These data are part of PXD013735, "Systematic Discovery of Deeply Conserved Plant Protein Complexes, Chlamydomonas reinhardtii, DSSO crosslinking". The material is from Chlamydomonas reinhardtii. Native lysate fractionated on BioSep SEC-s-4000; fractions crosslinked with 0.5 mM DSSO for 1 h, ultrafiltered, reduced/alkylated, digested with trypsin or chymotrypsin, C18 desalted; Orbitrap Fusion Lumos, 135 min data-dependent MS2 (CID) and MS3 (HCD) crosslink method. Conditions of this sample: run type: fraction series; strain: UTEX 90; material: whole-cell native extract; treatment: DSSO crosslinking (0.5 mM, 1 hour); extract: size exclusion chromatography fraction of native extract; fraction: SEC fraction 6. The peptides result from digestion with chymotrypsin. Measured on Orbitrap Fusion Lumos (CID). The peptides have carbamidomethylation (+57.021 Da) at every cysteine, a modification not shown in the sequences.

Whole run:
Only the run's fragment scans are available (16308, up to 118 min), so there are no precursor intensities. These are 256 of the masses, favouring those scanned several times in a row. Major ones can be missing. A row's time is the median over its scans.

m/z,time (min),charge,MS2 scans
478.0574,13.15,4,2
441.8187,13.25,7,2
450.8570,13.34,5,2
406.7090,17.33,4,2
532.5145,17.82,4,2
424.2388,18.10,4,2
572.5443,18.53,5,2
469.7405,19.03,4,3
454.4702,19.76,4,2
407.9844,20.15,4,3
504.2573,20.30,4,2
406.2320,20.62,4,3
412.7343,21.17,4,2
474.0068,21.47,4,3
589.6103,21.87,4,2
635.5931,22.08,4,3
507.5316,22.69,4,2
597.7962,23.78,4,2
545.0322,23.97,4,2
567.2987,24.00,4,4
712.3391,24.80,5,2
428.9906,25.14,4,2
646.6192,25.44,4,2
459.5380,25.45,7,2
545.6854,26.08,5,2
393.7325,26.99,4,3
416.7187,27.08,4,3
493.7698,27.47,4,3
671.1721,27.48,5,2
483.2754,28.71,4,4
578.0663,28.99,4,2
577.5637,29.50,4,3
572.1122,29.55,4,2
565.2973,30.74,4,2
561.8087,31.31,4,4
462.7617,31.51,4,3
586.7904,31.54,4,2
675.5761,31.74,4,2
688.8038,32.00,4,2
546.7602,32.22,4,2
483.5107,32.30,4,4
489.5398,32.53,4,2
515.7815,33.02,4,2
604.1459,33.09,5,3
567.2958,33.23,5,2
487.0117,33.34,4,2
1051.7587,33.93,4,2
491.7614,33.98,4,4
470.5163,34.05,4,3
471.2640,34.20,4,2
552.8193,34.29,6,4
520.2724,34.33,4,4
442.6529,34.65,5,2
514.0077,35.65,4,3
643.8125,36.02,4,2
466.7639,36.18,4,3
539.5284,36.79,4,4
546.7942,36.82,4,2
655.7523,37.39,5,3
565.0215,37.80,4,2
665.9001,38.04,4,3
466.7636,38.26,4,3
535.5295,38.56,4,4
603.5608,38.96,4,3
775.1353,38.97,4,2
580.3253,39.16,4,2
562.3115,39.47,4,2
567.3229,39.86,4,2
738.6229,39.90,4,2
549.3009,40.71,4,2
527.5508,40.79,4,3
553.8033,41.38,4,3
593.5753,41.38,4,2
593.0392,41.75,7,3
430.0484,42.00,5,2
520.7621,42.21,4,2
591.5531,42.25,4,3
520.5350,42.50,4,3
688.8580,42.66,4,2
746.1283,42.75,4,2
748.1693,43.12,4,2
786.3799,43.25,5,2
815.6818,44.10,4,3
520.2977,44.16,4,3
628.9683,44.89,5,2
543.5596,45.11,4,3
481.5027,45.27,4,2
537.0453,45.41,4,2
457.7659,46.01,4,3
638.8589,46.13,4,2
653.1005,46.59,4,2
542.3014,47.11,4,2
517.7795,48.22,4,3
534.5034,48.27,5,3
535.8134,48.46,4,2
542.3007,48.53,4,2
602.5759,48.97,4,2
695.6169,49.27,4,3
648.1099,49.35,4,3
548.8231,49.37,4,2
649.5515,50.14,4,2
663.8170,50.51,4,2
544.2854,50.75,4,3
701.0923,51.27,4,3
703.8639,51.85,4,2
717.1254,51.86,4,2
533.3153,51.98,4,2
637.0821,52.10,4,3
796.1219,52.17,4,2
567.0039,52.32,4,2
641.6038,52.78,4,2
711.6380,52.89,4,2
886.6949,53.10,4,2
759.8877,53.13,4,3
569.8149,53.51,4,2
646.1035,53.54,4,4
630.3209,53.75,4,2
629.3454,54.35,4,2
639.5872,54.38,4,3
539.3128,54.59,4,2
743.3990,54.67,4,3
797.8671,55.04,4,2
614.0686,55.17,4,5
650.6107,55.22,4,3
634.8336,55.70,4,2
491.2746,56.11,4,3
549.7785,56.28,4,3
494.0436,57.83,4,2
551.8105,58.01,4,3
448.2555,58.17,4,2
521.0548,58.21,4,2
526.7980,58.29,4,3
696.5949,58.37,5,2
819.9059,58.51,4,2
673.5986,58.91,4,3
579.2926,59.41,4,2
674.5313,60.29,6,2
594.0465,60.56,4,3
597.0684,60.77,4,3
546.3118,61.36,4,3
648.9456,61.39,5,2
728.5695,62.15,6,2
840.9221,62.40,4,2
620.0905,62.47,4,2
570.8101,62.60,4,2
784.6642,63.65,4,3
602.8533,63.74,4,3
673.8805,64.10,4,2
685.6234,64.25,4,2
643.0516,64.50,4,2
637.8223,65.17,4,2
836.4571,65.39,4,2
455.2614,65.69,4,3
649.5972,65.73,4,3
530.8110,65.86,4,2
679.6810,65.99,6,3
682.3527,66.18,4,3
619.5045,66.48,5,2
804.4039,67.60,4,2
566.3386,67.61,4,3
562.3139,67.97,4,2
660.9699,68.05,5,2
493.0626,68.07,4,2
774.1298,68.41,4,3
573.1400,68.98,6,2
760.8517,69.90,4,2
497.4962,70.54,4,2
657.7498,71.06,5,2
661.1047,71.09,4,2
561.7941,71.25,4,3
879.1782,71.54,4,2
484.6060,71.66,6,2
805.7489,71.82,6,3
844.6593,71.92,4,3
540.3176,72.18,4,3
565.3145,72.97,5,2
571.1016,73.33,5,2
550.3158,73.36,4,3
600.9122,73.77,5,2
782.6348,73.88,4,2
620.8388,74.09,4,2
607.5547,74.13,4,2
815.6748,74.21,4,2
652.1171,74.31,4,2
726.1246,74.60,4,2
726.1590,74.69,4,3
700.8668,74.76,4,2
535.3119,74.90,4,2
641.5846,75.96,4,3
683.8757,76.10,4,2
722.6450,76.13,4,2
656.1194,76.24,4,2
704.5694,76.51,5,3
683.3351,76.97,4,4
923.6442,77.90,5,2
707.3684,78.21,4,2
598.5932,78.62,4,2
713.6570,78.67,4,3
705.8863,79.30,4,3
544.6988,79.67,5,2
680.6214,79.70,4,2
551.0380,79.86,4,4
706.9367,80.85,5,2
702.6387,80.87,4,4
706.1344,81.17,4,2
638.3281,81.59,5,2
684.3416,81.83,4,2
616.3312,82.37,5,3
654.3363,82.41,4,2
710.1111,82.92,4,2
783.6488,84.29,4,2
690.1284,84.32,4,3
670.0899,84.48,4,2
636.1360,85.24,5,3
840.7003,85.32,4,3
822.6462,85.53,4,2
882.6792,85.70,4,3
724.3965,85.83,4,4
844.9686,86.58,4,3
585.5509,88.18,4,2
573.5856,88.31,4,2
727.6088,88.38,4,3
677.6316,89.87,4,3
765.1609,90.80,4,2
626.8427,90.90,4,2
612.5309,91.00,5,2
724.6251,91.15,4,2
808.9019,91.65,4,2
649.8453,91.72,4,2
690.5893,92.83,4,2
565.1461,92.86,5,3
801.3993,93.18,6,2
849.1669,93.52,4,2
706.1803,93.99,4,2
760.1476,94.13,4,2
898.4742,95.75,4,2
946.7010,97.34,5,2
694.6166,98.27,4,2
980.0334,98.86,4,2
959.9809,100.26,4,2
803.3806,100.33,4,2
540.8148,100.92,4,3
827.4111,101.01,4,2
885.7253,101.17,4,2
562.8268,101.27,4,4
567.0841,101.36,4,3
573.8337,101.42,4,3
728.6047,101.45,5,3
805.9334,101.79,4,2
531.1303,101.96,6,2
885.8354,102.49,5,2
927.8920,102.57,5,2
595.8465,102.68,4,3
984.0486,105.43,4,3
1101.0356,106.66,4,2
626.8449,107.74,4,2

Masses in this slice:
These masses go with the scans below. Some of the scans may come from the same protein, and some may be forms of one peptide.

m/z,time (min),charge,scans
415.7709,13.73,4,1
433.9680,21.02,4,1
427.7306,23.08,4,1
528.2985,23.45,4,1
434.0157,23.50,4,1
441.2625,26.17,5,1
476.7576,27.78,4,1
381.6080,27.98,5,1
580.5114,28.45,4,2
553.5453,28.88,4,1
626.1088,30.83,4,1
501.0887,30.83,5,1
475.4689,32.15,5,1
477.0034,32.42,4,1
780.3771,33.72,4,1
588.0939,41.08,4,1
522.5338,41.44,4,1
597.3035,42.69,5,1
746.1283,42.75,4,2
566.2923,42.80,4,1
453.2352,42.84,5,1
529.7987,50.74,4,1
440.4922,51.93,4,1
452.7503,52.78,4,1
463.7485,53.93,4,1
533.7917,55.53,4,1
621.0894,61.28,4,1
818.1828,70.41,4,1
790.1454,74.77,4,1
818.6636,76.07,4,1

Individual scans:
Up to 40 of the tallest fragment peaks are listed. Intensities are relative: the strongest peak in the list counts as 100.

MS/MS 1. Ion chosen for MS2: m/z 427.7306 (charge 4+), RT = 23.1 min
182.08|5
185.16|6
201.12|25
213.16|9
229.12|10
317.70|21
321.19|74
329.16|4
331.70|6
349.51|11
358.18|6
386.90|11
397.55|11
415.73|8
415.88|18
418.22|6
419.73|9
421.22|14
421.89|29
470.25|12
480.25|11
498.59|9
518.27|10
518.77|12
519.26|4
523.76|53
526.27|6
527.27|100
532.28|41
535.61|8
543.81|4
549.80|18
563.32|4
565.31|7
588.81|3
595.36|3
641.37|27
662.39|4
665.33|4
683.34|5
Sequence: ITKGYVSEEEAGRRL (very high)
From: Protochlorophyllide reductase, chloroplastic (PORA, Q39617)
Fragment matches: 415.73 y_7++, 480.25 y_8++, 523.76 y_9++, 349.51 y_9+++, 683.34 y_12++, 498.59 y_13+++, 532.28 y_14+++, 563.32 b_5, 662.39 b_6, 331.70 b_6++, 526.27 b_14+++

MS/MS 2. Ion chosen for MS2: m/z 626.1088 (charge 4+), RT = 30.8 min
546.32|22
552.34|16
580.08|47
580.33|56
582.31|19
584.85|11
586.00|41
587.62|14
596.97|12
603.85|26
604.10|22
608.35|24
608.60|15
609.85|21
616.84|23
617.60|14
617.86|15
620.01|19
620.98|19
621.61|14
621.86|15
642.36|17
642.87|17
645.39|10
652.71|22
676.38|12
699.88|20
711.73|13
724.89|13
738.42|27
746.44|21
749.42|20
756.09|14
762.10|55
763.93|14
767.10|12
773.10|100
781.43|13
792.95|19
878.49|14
Sequence: AIAIKKVSELDDDKTKTVASVAKA (very high)
From: Uncharacterized protein (CHLRE_06g272850v5, A8HVP7)
Fragment matches: 546.32 y_6, 645.39 y_7, 746.44 y_8, 552.34 y_11++, 609.85 y_12++, 724.89 y_14++, 781.43 y_15++, 711.73 y_20+++, 749.42 y_21+++, 773.10 y_22+++, 580.08 y_22++++, 608.35 y_23++++, 584.85 b_11++, 642.36 b_12++, 699.88 b_13++, 763.93 b_14++, 878.49 b_16++, 586.00 b_16+++, 652.71 b_18+++, 676.38 b_19+++, 738.42 b_21+++, 762.10 b_22+++, 621.61 p-H2O++++, 621.86 p-NH3++++, 580.33 y_22++++ isotope, 608.60 y_23++++ isotope, 642.87 b_12++ isotope

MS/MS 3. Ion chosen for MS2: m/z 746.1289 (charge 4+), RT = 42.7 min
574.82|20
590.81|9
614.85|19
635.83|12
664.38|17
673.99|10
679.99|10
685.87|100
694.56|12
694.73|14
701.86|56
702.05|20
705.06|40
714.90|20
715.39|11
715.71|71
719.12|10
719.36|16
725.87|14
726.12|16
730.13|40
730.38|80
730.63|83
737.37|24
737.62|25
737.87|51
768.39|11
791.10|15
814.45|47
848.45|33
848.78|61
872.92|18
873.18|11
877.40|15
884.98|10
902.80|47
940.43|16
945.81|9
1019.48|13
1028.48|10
Sequence: M(+15.99)QYGDNFGTKRAGVPDLSTLPSNRAAAK (low)
From: NADH dehydrogenase [ubiquinone] iron-sulfur protein 4, mitochondrial (Q6UP29), if the peptide is right
Fragment matches: 814.45 y_8, 614.85 y_12++, 791.10 y_23+++, 848.45 y_25+++, 902.80 y_26+++, 877.40 b_16++, 945.81 b_27+++, 730.13 p-CH4SO++++, 730.38 p-CH4SO++++ isotope, 730.63 p-CH4SO++++ 2nd isotope, 848.78 y_25+++ isotope

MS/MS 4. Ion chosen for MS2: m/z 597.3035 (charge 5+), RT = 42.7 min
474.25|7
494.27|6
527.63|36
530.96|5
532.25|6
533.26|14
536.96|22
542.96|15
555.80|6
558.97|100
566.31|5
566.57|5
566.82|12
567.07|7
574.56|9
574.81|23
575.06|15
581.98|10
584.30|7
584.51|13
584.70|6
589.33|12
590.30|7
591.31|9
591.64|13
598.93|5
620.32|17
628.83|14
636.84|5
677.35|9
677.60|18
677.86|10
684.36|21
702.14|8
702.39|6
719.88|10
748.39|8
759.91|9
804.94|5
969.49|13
Sequence: M(+15.99)QYGDNFGTKRAGVPDLSTLPSNRAAAK via the M+1 peak (very low); LMWLRTTINYQYRYGTTTMEALRT (very low)
From: NADH dehydrogenase [ubiquinone] iron-sulfur protein 4, mitochondrial (Q6UP29), if the peptide is right
Fragment matches, assuming the first: 584.30 p-CH4SO^5, 584.51 p-CH4SO^5 isotope, 584.70 p-CH4SO^5 2nd isotope

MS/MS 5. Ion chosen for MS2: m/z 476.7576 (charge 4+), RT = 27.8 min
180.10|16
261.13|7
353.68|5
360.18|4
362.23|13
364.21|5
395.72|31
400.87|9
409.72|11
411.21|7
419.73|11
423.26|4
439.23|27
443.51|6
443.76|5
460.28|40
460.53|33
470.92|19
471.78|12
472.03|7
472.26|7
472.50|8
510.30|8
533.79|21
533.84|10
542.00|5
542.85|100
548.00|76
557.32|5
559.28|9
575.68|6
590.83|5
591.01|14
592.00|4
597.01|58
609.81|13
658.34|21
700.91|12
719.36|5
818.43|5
Sequence: GSNAKTRHTLPNGFLKY (low)
From: Uncharacterized protein (CHLRE_06g289550v5, A8J2G4), if the peptide is right
Fragment matches: 423.26 y_3, 419.73 y_7++, 559.28 b_6, 533.79 b_10++, 411.21 y_7-NH3++, 472.26 p-H2O++++, 472.50 p-NH3++++

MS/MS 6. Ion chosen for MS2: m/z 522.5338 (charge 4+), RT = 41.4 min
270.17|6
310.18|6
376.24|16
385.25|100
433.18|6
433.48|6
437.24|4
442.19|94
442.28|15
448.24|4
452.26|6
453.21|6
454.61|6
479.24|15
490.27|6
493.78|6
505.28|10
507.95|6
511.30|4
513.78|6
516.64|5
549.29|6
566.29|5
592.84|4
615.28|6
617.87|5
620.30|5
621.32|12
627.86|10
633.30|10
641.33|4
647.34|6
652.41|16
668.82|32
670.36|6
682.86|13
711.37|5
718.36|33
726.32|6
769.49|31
Sequence: RTIAPIVGRTPAQCLDRY (high)
From: Uncharacterized protein (CHLRE_03g197350v5, A0A2K3DYR4)
Fragment matches: 453.21 y_3, 566.29 y_4, 726.32 y_5, 668.82 y_11++, 718.36 y_12++, 479.24 y_12+++, 549.29 y_14+++, 442.28 b_4, 270.17 b_5++, 652.41 b_6, 376.24 b_7++, 454.61 b_13+++, 507.95 b_14+++

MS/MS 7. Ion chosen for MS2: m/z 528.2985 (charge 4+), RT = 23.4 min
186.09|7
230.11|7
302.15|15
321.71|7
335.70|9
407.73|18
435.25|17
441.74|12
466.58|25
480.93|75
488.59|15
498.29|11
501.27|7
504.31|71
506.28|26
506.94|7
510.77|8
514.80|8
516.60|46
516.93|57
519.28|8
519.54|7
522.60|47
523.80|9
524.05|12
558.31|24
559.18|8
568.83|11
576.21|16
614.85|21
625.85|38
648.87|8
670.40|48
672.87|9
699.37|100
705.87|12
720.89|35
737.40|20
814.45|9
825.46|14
Sequence: GTKRAGVPDLSTLPSNRAAAK (high)
From: NADH dehydrogenase [ubiquinone] iron-sulfur protein 4, mitochondrial (Q6UP29)
Fragment matches: 814.45 y_8, 407.73 y_8++, 514.80 y_10++, 558.31 y_11++, 614.85 y_12++, 720.89 y_14++, 480.93 y_14+++, 670.40 b_7, 335.70 b_7++, 441.74 b_9++, 498.29 b_10++, 648.87 b_13++, 506.28 y_10-NH3++, 825.46 y_17-H2O++, 523.80 p-H2O++++, 524.05 p-NH3++++

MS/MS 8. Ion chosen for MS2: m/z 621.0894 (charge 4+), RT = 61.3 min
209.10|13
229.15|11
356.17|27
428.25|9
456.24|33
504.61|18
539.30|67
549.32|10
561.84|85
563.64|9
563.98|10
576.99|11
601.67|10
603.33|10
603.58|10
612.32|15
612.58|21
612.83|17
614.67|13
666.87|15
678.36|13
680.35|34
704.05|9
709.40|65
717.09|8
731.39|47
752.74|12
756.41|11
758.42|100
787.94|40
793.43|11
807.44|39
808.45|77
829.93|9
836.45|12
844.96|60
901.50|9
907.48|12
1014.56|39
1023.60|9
Sequence: AHFPININIENQGKKVEIRNF (high)
From: Large ribosomal subunit protein uL6 alpha-beta domain-containing protein (CHLRE_12g494050v5, A8JDP4)
Fragment matches: 549.32 y_4, 678.36 y_5, 666.87 y_11++, 731.39 y_12++, 787.94 y_13++, 844.96 y_14++, 563.64 y_14+++, 901.50 y_15++, 709.40 y_18+++, 758.42 y_19+++, 603.33 y_20++++, 209.10 b_2, 356.17 b_3, 680.35 b_6, 793.43 b_7, 907.48 b_8, 836.45 y_14-NH3++, 1014.56 b_18-H2O++, 563.98 y_14+++ isotope, 603.58 y_20++++ isotope

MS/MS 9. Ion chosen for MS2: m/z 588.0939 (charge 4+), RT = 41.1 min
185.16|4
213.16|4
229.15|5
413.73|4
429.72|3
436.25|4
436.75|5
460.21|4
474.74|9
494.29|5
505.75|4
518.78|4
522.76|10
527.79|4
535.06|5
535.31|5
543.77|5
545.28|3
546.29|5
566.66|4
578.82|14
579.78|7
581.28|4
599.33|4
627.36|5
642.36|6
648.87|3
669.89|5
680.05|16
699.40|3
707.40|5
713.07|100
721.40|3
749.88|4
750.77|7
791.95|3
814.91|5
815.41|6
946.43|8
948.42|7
Sequence: VIVINADKVTVSGKKPAAKTYF (high)
From: Uncharacterized protein (CHLRE_06g264350v5, A8HWZ6)
Fragment matches: 599.33 y_11++, 699.40 y_13++, 642.36 y_18+++, 680.05 y_19+++, 713.07 y_20+++, 535.06 y_20++++, 750.77 y_21+++, 213.16 b_2, 707.40 b_7-H2O, 185.16 a_2, 535.31 y_20++++ isotope

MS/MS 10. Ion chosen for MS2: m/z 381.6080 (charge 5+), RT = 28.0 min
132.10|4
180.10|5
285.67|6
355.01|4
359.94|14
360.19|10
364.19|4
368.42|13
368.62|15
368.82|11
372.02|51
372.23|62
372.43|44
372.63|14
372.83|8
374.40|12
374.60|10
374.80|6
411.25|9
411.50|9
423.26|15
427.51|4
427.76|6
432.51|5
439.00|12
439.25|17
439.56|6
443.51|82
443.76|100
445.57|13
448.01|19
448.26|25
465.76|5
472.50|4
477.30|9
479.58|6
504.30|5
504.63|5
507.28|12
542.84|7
Sequence: GSNAKTRHTLPNGFLKY (low)
From: Uncharacterized protein (CHLRE_06g289550v5, A8J2G4), if the peptide is right
Fragment matches: 423.26 y_3, 285.67 y_4++, 445.57 b_13+++

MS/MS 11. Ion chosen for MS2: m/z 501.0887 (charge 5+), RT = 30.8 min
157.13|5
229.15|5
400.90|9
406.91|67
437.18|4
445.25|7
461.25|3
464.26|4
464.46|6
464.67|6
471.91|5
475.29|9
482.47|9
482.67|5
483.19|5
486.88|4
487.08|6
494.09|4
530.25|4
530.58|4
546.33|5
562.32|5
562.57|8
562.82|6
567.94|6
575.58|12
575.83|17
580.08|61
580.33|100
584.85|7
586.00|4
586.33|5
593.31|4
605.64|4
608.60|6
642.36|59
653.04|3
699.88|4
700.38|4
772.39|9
Same neutral mass as scan 2, in a different charge state and at about the same time. Recurring here: scan 2's b_11++, b_12++, b_13++, b_16+++ and y_6.
Sequence: AIAIKKVSELDDDKTKTVASVAKA (high)
From: Uncharacterized protein (CHLRE_06g272850v5, A8HVP7)
Fragment matches: 475.29 y_5, 546.33 y_6, 406.91 y_12+++, 445.25 y_13+++, 593.31 y_17+++, 464.26 y_22^5, 486.88 y_23^5, 584.85 b_11++, 642.36 b_12++, 699.88 b_13++, 586.00 b_16+++, 157.13 a_2, 464.46 y_22^5 isotope, 464.67 y_22^5 2nd isotope, 487.08 y_23^5 isotope, 586.33 b_16+++ isotope, 700.38 b_13++ isotope

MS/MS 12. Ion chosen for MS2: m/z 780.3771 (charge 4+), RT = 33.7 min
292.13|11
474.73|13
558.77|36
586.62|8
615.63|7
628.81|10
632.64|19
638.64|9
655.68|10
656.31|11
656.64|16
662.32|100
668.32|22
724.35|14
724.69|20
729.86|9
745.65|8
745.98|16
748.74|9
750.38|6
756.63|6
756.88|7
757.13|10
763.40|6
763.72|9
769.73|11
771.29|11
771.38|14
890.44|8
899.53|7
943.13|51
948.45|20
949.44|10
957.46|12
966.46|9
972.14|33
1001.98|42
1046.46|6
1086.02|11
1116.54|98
Sequence: RQELESLRNGNGSSSAASSAPAPARSSSASW (high)
From: Uncharacterized protein (CHLRE_10g436550v5, A0A2K3DA85)
Fragment matches: 292.13 y_2, 948.45 y_9, 474.73 y_9++, 1116.54 y_11, 558.77 y_11++, 586.62 b_17+++, 615.63 b_18+++, 966.46 b_19++, 1001.98 b_20++, 668.32 b_20+++, 1086.02 b_22++, 724.35 b_22+++, 890.44 b_27+++, 943.13 b_29+++, 972.14 b_30+++, 628.81 y_13-H2O++, 957.46 b_19-H2O++, 724.69 b_22+++ isotope

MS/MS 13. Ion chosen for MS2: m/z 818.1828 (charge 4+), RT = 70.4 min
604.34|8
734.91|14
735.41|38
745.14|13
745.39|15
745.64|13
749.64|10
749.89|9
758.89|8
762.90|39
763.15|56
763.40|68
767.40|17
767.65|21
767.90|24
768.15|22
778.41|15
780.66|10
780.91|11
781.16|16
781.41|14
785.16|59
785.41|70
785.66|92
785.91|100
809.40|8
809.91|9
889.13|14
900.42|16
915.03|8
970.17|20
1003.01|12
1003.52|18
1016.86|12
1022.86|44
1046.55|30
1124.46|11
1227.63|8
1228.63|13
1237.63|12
Sequence: no reliable match

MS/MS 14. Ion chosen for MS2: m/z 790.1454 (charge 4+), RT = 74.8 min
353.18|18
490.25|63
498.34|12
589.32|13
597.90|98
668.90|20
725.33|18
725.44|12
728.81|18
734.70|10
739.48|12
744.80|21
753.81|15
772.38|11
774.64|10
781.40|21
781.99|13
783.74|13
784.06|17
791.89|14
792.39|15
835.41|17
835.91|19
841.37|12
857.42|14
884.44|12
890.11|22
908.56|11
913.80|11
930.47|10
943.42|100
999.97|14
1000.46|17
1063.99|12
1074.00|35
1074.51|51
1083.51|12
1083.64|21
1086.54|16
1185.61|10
Sequence: AGAGAAAATAVAAGGDATQVSPTLGTSGASGAVPSSSL (low)
From: SMP-LTD domain-containing protein (CHLRE_01g044650v5, A0A2K3E7M4), if the peptide is right
Fragment matches: 490.25 y_5, 589.32 y_6

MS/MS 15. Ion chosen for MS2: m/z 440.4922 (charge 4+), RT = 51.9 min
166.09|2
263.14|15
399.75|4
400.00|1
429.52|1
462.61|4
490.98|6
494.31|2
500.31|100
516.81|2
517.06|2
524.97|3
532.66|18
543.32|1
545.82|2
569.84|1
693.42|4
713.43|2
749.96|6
Sequence: DAKPEQLERLRQLY (low)
From: magnesium chelatase (CHLRE_07g325500v5, A8I7P5), if the peptide is right
Fragment matches: 545.82 y_8++, 524.97 y_12+++

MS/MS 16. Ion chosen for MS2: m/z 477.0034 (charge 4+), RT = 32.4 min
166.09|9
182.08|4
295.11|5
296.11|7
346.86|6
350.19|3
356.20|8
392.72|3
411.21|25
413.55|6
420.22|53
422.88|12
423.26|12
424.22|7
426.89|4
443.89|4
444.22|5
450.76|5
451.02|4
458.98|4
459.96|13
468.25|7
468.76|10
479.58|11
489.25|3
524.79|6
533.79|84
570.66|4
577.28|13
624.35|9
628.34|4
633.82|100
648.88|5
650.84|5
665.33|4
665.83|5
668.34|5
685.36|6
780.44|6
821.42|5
Sequence: GSNAKTRHTLPN(+0.98)GFLKY (moderate)
From: Uncharacterized protein (CHLRE_06g289550v5, A8J2G4), if the peptide is right
Fragment matches: 182.08 y_1, 423.26 y_3, 420.22 y_7++, 533.79 b_10++, 356.20 b_10+++, 426.89 b_12+++, 668.34 b_13++, 468.25 b_9-H2O++, 524.79 b_10-H2O++

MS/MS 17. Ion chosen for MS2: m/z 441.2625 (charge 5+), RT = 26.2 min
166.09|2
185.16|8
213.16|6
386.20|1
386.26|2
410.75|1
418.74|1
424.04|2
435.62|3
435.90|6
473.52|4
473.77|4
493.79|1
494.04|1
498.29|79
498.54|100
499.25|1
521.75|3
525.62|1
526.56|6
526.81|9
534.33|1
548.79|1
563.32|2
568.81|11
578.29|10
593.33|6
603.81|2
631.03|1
Compared with scan 9, this peptide measures about 147.07 Da lighter. The peaks in common include scan 9's b_2. Moved by the same mass, divided by the ion's charge: that scan's y_18+++ to 593.33 (y_17+++ here), y_19+++ to 631.03 (y_18+++ here).
Sequence: VIVINADKVTVSGKKPAAKTY (low)
From: Uncharacterized protein (CHLRE_06g264350v5, A8HWZ6), if the peptide is right
Fragment matches: 593.33 y_17+++, 631.03 y_18+++, 213.16 b_2, 473.77 y_9-NH3++, 185.16 a_2

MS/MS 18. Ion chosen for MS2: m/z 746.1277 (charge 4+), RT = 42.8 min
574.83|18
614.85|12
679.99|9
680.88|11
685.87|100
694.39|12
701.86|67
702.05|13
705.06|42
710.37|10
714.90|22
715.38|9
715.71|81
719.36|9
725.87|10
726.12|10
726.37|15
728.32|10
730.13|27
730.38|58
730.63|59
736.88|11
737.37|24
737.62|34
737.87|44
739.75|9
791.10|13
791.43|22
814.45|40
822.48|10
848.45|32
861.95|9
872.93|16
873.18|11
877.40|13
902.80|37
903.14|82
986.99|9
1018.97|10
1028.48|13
Compared with scan 7, the neutral mass is about 871.32 Da heavier. Recurring here: scan 7's y_8 and y_12++. Moved by the same mass, divided by the ion's charge: that scan's b_9++ to 877.40 (b_16++ here).
Sequence: M(+15.99)QYGDNFGTKRAGVPDLSTLPSNRAAAK (low)
From: NADH dehydrogenase [ubiquinone] iron-sulfur protein 4, mitochondrial (Q6UP29), if the peptide is right
Fragment matches: 814.45 y_8, 614.85 y_12++, 791.10 y_23+++, 848.45 y_25+++, 902.80 y_26+++, 877.40 b_16++, 1018.97 b_19-H2O++, 730.13 p-CH4SO++++, 730.38 p-CH4SO++++ isotope, 730.63 p-CH4SO++++ 2nd isotope, 791.43 y_23+++ isotope, 903.14 y_26+++ isotope

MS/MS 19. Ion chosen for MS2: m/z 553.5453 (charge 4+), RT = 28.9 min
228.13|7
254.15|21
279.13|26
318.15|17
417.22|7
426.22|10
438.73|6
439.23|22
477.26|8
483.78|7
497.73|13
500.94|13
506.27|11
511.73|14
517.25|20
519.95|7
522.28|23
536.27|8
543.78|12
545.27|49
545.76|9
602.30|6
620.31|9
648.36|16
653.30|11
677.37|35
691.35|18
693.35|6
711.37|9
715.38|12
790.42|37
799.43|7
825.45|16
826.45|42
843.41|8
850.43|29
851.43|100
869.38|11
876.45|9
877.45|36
Sequence: TVKGSGKGVDVSVSAGAGSAKVSY (low)
From: Mitochondrial NADH:ubiquinone oxidoreductase 19 kDa subunit (CHLRE_09g416150v5, Q6QAY3), if the peptide is right
Fragment matches: 711.37 y_7, 715.38 b_16++, 477.26 b_16+++, 500.94 b_17+++, 519.95 b_18+++, 648.36 b_22+++, 677.37 b_23+++, 693.35 y_7-H2O, 228.13 b_5-H2O++

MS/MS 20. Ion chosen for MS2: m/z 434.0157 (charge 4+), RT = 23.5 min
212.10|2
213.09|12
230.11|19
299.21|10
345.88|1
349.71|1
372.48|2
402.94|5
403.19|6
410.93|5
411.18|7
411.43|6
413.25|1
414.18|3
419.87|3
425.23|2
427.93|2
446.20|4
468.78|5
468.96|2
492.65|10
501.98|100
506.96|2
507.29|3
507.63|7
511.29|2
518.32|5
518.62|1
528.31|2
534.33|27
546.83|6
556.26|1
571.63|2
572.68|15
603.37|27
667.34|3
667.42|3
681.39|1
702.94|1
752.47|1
Sequence: AKQPAQKLAVGIKAVPN (very high)
From: Uncharacterized protein (CHLRE_06g272850v5, A8HVP7)
Fragment matches: 230.11 y_2, 528.31 y_5, 349.71 y_7++, 468.78 b_9++, 518.32 b_10++, 345.88 b_10+++, 546.83 b_11++, 603.37 b_12++, 667.42 b_13++, 702.94 b_14++, 468.96 b_14+++, 752.47 b_15++, 501.98 b_15+++, 534.33 b_16+++, 212.10 y_2-H2O, 213.09 y_2-NH3, 511.29 y_5-NH3, 681.39 y_7-NH3, 299.21 internal GIK

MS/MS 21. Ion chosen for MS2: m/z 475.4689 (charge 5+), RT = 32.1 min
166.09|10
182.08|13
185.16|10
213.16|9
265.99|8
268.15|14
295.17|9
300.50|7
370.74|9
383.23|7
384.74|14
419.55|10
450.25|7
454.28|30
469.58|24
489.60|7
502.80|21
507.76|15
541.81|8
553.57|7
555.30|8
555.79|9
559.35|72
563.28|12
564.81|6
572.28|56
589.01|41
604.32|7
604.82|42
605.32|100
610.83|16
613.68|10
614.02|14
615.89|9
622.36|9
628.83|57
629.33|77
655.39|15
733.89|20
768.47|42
Sequence: AKQRPNVIPIIEDARHPQKY (high)
From: rRNA 2'-O-methyltransferase fibrillarin (CHLRE_02g077300v5, A8IA86)
Fragment matches: 182.08 y_1, 268.15 y_4++, 450.25 y_7++, 300.50 y_7+++, 507.76 y_8++, 572.28 y_9++, 628.83 y_10++, 419.55 y_10+++, 733.89 y_12++, 489.60 y_12+++, 454.28 b_8++, 502.80 b_9++, 559.35 b_10++, 615.89 b_11++, 613.68 b_16+++, 563.28 y_9-H2O++, 185.16 internal VI-CO, 213.16 internal VI, 614.02 b_16+++ isotope, 629.33 y_10++ isotope

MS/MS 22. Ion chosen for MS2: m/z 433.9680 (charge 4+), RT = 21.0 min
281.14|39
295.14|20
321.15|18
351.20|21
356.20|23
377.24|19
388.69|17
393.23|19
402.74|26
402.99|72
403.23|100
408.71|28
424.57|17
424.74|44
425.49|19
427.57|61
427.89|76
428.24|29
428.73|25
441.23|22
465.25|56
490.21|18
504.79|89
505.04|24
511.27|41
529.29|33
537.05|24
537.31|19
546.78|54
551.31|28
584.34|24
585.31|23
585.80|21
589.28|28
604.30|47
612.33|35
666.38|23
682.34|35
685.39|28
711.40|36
Sequence: GPRSGADYLDNHKRF (high)
From: Starch synthase, chloroplastic/amyloplastic (CHLRE_17g721500v5, A0A2K3CQC6)
Fragment matches: 351.20 y_5++, 408.71 y_6++, 465.25 y_7++, 546.78 y_8++, 604.30 y_9++, 321.15 b_7++

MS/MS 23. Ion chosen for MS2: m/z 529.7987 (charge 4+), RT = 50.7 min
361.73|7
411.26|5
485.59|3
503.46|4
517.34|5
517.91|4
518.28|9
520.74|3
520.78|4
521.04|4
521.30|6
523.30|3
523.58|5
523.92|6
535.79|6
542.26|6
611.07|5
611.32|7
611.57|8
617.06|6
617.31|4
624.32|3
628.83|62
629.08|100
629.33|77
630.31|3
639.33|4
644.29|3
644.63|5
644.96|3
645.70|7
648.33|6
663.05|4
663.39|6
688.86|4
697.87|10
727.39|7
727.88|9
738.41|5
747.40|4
Sequence: GKVPGLAVVIVGERKDSQTY (high)
From: Uncharacterized protein (CHLRE_17g698450v5, A0A2K3CNR2)
Fragment matches: 542.26 y_9++, 648.33 y_11++, 697.87 y_12++, 747.40 y_13++, 361.73 b_8++, 411.26 b_9++, 517.34 b_11++, 645.70 b_19+++, 639.33 y_11-H2O++, 688.86 y_12-H2O++

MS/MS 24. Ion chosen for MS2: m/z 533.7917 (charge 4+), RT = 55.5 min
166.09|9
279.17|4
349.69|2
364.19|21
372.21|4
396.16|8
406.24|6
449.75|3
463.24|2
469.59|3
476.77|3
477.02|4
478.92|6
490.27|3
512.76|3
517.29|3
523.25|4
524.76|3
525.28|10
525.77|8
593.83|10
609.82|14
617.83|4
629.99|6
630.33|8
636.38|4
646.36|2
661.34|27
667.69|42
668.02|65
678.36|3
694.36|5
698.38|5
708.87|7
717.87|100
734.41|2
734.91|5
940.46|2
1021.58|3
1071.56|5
Sequence: IRGEEIISGAQRVHDPELL (high)
From: aspartate--tRNA ligase (CHLRE_06g279150v5, A8J1X8)
Fragment matches: 617.83 y_11++, 698.38 b_6, 349.69 b_6++, 406.24 b_7++, 449.75 b_8++, 629.99 b_17+++, 667.69 b_18+++, 630.33 b_17+++ isotope, 668.02 b_18+++ isotope

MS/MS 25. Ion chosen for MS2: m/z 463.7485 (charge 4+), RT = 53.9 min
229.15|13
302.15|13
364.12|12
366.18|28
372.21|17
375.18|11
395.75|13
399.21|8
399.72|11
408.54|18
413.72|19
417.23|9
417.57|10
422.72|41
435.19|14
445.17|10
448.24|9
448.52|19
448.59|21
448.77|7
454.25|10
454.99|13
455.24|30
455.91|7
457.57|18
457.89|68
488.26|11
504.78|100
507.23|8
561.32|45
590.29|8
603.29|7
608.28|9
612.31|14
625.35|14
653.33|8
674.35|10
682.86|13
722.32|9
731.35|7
Sequence: RM(+15.99)ALDQISATAKEVRF (high)
From: Uncharacterized protein (CHLRE_07g335750v5, A8JCJ2)
Fragment matches: 504.78 y_9++, 561.32 y_10++, 625.35 y_11++, 417.23 y_11+++, 682.86 y_12++, 375.18 b_3, 488.26 b_4, 603.29 b_5, 302.15 b_5++, 731.35 b_6, 366.18 b_6++, 422.72 b_7++, 674.35 y_12-NH3++, 413.72 b_7-H2O++, 417.57 y_11+++ isotope

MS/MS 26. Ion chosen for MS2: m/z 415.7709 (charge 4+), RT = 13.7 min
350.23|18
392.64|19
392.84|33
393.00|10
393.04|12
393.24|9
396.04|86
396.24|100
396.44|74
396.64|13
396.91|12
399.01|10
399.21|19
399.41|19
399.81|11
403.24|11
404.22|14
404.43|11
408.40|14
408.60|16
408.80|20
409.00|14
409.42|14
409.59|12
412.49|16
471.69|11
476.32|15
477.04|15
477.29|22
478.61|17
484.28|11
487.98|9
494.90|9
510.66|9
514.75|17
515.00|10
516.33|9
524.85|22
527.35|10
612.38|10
Sequence: AKAKAAAPPAKKPIGKL (low)
From: SAM-dependent MTase RsmB/NOP-type domain-containing protein (CHLRE_06g273413v5, A0A2K3DNJ8), if the peptide is right
Fragment matches: 527.35 y_5, 476.32 y_9++, 524.85 y_10++, 350.23 y_10+++, 612.38 b_7, 516.33 y_10-NH3++

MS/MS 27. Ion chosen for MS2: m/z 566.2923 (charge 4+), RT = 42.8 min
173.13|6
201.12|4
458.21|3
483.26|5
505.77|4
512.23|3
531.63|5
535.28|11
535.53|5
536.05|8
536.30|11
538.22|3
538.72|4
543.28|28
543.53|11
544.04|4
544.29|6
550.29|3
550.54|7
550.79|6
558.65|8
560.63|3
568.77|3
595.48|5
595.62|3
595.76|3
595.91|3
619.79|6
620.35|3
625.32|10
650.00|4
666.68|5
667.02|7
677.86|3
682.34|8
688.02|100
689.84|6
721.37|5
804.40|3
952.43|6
Sequence: TVNNVKDLELLM(+15.99)M(+15.99)HNRRF (high)
From: Uncharacterized protein (CHLRE_06g289550v5, A8J2G4)
Fragment matches: 512.23 y_7++, 568.77 y_8++, 625.32 y_9++, 689.84 y_10++, 650.00 y_15+++, 688.02 y_16+++, 201.12 b_2, 620.35 b_11++, 173.13 a_2, 550.29 p-CH4SO++++, 550.54 p-CH4SO++++ isotope, 550.79 p-CH4SO++++ 2nd isotope

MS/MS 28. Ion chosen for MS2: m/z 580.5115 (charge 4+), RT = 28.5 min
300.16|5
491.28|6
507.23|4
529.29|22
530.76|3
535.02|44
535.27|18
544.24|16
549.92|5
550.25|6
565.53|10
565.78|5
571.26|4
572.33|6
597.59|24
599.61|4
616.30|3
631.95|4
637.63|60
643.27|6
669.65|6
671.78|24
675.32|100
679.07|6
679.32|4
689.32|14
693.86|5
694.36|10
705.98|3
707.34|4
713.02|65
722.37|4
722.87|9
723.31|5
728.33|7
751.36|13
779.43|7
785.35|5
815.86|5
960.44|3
Sequence: M(+15.99)VKPDREPCVGCGQCPRAW (low)
From: 4Fe-4S ferredoxin-type domain-containing protein (CHLRE_03g204450v5, A0A2K3DZ46), if the peptide is right
Fragment matches: 529.29 y_4, 689.32 y_5, 815.86 b_14++, 544.24 b_14+++, 597.59 b_15+++

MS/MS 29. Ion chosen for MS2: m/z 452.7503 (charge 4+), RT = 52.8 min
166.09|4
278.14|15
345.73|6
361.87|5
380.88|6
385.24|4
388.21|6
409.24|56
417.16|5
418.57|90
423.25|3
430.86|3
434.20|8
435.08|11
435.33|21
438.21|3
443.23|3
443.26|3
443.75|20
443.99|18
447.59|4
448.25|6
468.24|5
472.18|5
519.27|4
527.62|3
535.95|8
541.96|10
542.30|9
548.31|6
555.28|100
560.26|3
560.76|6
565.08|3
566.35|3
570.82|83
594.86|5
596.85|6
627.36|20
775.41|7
Sequence: ALPRVRDFQGISSKSF (high)
From: Large ribosomal subunit protein uL5c (rpl5, Q8HTL1)
Fragment matches: 166.09 y_1, 468.24 y_4, 555.28 y_5, 278.14 y_5++, 541.96 y_14+++, 361.87 b_9+++, 570.82 b_10++, 380.88 b_10+++, 627.36 b_11++, 418.57 b_11+++, 447.59 b_12+++, 548.31 b_15+++, 448.25 p-H2O++++

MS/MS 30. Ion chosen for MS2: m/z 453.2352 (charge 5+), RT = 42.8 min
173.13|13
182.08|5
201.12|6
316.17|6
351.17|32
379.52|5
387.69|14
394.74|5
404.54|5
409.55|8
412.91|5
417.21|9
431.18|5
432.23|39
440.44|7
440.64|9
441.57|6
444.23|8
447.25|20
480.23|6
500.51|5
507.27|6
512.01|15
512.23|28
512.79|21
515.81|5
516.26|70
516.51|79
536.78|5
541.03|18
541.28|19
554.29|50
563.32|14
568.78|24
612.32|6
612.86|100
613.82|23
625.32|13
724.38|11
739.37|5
Same neutral mass as scan 27, at another charge and at about the same time. Recurring here: that scan's b_2, y_7++, y_8++ and y_9++.
Sequence: TVNNVKDLELLM(+15.99)M(+15.99)HNRRF (low)
From: Uncharacterized protein (CHLRE_06g289550v5, A8J2G4), if the peptide is right
Fragment matches: 512.23 y_7++, 568.78 y_8++, 379.52 y_8+++, 625.32 y_9++, 417.21 y_9+++, 201.12 b_2, 507.27 b_9++, 480.23 y_7-CH4SO++, 536.78 y_8-CH4SO++, 173.13 a_2, 440.44 p-CH4SO^5, 440.64 p-CH4SO^5 isotope

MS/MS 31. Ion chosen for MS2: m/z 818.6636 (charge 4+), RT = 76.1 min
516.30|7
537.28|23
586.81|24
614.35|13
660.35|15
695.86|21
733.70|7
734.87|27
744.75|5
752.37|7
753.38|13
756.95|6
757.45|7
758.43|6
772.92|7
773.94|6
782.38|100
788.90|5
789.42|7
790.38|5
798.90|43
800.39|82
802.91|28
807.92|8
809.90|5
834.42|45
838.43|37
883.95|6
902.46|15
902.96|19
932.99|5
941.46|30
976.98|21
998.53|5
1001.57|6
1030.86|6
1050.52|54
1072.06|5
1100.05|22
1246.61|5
Sequence: RM(+15.99)LVPM(+15.99)VDVVFADVAQPDQARIVGHNAQY (high)
From: rRNA 2'-O-methyltransferase fibrillarin (CHLRE_02g077300v5, A8IA86)
Fragment matches: 734.87 y_13++, 798.90 y_14++, 834.42 y_15++, 883.95 y_16++, 941.46 y_17++, 976.98 y_18++, 1050.52 y_19++, 1100.05 y_20++, 733.70 y_20+++, 516.30 b_4, 537.28 b_9++, 586.81 b_10++, 660.35 b_11++, 695.86 b_12++, 753.38 b_13++, 802.91 b_14++, 838.43 b_15++, 902.46 b_16++, 1030.86 b_28+++, 790.38 y_14-NH3++, 902.96 b_16++ isotope

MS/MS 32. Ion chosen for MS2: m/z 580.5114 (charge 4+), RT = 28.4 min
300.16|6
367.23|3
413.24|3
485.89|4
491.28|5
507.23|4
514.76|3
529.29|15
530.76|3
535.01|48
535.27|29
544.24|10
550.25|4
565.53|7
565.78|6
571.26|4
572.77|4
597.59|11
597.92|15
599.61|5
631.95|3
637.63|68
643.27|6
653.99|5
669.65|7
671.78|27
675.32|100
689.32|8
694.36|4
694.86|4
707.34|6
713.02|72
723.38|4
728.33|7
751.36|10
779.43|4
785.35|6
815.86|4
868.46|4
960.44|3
Sequence: M(+15.99)VKPDREPCVGCGQCPRAW (low)
From: 4Fe-4S ferredoxin-type domain-containing protein (CHLRE_03g204450v5, A0A2K3DZ46), if the peptide is right
Fragment matches: 529.29 y_4, 689.32 y_5, 815.86 b_14++, 544.24 b_14+++, 597.59 b_15+++, 597.92 b_15+++ isotope

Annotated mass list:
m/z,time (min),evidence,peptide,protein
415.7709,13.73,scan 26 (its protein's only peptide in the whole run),AKAKAAAPPAKKPIGKL (uncertain),"SAM-dependent MTase RsmB/NOP-type domain-containing protein (A0A2K3DNJ8), if the peptide is right (rests on one peptide)"
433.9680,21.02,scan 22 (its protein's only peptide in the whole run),GPRSGADYLDNHKRF,"Starch synthase, chloroplastic/amyloplastic (A0A2K3CQC6) (rests on one peptide)"
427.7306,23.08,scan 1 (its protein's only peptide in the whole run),ITKGYVSEEEAGRRL,PORA (rests on one peptide)
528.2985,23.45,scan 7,GTKRAGVPDLSTLPSNRAAAK,"NADH dehydrogenase [ubiquinone] iron-sulfur protein 4, mitochondrial (Q6UP29)"
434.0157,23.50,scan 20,AKQPAQKLAVGIKAVPN,Uncharacterized protein (A8HVP7)
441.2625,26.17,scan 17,VIVINADKVTVSGKKPAAKTY (uncertain),"Uncharacterized protein (A8HWZ6), if the peptide is right"
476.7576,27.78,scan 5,GSNAKTRHTLPNGFLKY (uncertain),"Uncharacterized protein (A8J2G4), if the peptide is right"
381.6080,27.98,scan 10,GSNAKTRHTLPNGFLKY (uncertain),"Uncharacterized protein (A8J2G4), if the peptide is right"
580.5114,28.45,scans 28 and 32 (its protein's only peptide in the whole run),M(+15.99)VKPDREPCVGCGQCPRAW (uncertain),"4Fe-4S ferredoxin-type domain-containing protein (A0A2K3DZ46), if the peptide is right (rests on one peptide)"
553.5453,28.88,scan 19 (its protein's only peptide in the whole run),TVKGSGKGVDVSVSAGAGSAKVSY (uncertain),"Mitochondrial NADH:ubiquinone oxidoreductase 19 kDa subunit (Q6QAY3), if the peptide is right (rests on one peptide)"
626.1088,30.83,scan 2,AIAIKKVSELDDDKTKTVASVAKA,Uncharacterized protein (A8HVP7)
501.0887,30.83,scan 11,AIAIKKVSELDDDKTKTVASVAKA,Uncharacterized protein (A8HVP7)
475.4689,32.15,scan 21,AKQRPNVIPIIEDARHPQKY,rRNA 2'-O-methyltransferase fibrillarin (A8IA86)
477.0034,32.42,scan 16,GSNAKTRHTLPN(+0.98)GFLKY (uncertain),"Uncharacterized protein (A8J2G4), if the peptide is right"
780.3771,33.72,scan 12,RQELESLRNGNGSSSAASSAPAPARSSSASW,Uncharacterized protein (A0A2K3DA85)
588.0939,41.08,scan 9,VIVINADKVTVSGKKPAAKTYF,Uncharacterized protein (A8HWZ6)
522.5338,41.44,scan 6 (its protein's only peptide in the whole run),RTIAPIVGRTPAQCLDRY,Uncharacterized protein (A0A2K3DYR4) (rests on one peptide)
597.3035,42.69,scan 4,M(+15.99)QYGDNFGTKRAGVPDLSTLPSNRAAAK via the M+1 peak (only a guess),"NADH dehydrogenase [ubiquinone] iron-sulfur protein 4, mitochondrial (Q6UP29), if the peptide is right"
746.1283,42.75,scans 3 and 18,M(+15.99)QYGDNFGTKRAGVPDLSTLPSNRAAAK (uncertain),"NADH dehydrogenase [ubiquinone] iron-sulfur protein 4, mitochondrial (Q6UP29), if the peptide is right"
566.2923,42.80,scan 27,TVNNVKDLELLM(+15.99)M(+15.99)HNRRF,Uncharacterized protein (A8J2G4)
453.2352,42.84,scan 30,TVNNVKDLELLM(+15.99)M(+15.99)HNRRF (uncertain),"Uncharacterized protein (A8J2G4), if the peptide is right"
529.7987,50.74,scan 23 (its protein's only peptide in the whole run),GKVPGLAVVIVGERKDSQTY,Uncharacterized protein (A0A2K3CNR2) (rests on one peptide)
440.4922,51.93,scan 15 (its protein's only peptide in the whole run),DAKPEQLERLRQLY (uncertain),"magnesium chelatase (A8I7P5), if the peptide is right (rests on one peptide)"
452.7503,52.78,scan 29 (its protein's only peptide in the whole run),ALPRVRDFQGISSKSF,rpl5 (rests on one peptide)
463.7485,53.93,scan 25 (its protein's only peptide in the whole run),RM(+15.99)ALDQISATAKEVRF,Uncharacterized protein (A8JCJ2) (rests on one peptide)
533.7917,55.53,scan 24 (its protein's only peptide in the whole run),IRGEEIISGAQRVHDPELL,aspartate--tRNA ligase (A8J1X8) (rests on one peptide)
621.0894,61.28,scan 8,AHFPININIENQGKKVEIRNF,Large ribosomal subunit protein uL6 alpha-beta domain-containing protein (A8JDP4)
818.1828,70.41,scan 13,not assigned,-
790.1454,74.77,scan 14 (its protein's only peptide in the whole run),AGAGAAAATAVAAGGDATQVSPTLGTSGASGAVPSSSL (uncertain),"SMP-LTD domain-containing protein (A0A2K3E7M4), if the peptide is right (rests on one peptide)"
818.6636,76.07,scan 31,RM(+15.99)LVPM(+15.99)VDVVFADVAQPDQARIVGHNAQY,rRNA 2'-O-methyltransferase fibrillarin (A8IA86)

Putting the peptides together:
- Scans 2, 11 and 20: 2 peptides of Uncharacterized protein (CHLRE_06g272850v5, A8HVP7). These scans cover residues 193-209 and 212-235 of its 235 residues.
- Scans 21 and 31: 2 peptides of rRNA 2'-O-methyltransferase fibrillarin (CHLRE_02g077300v5, A8IA86). These scans cover residues 198-246 of its 315 residues.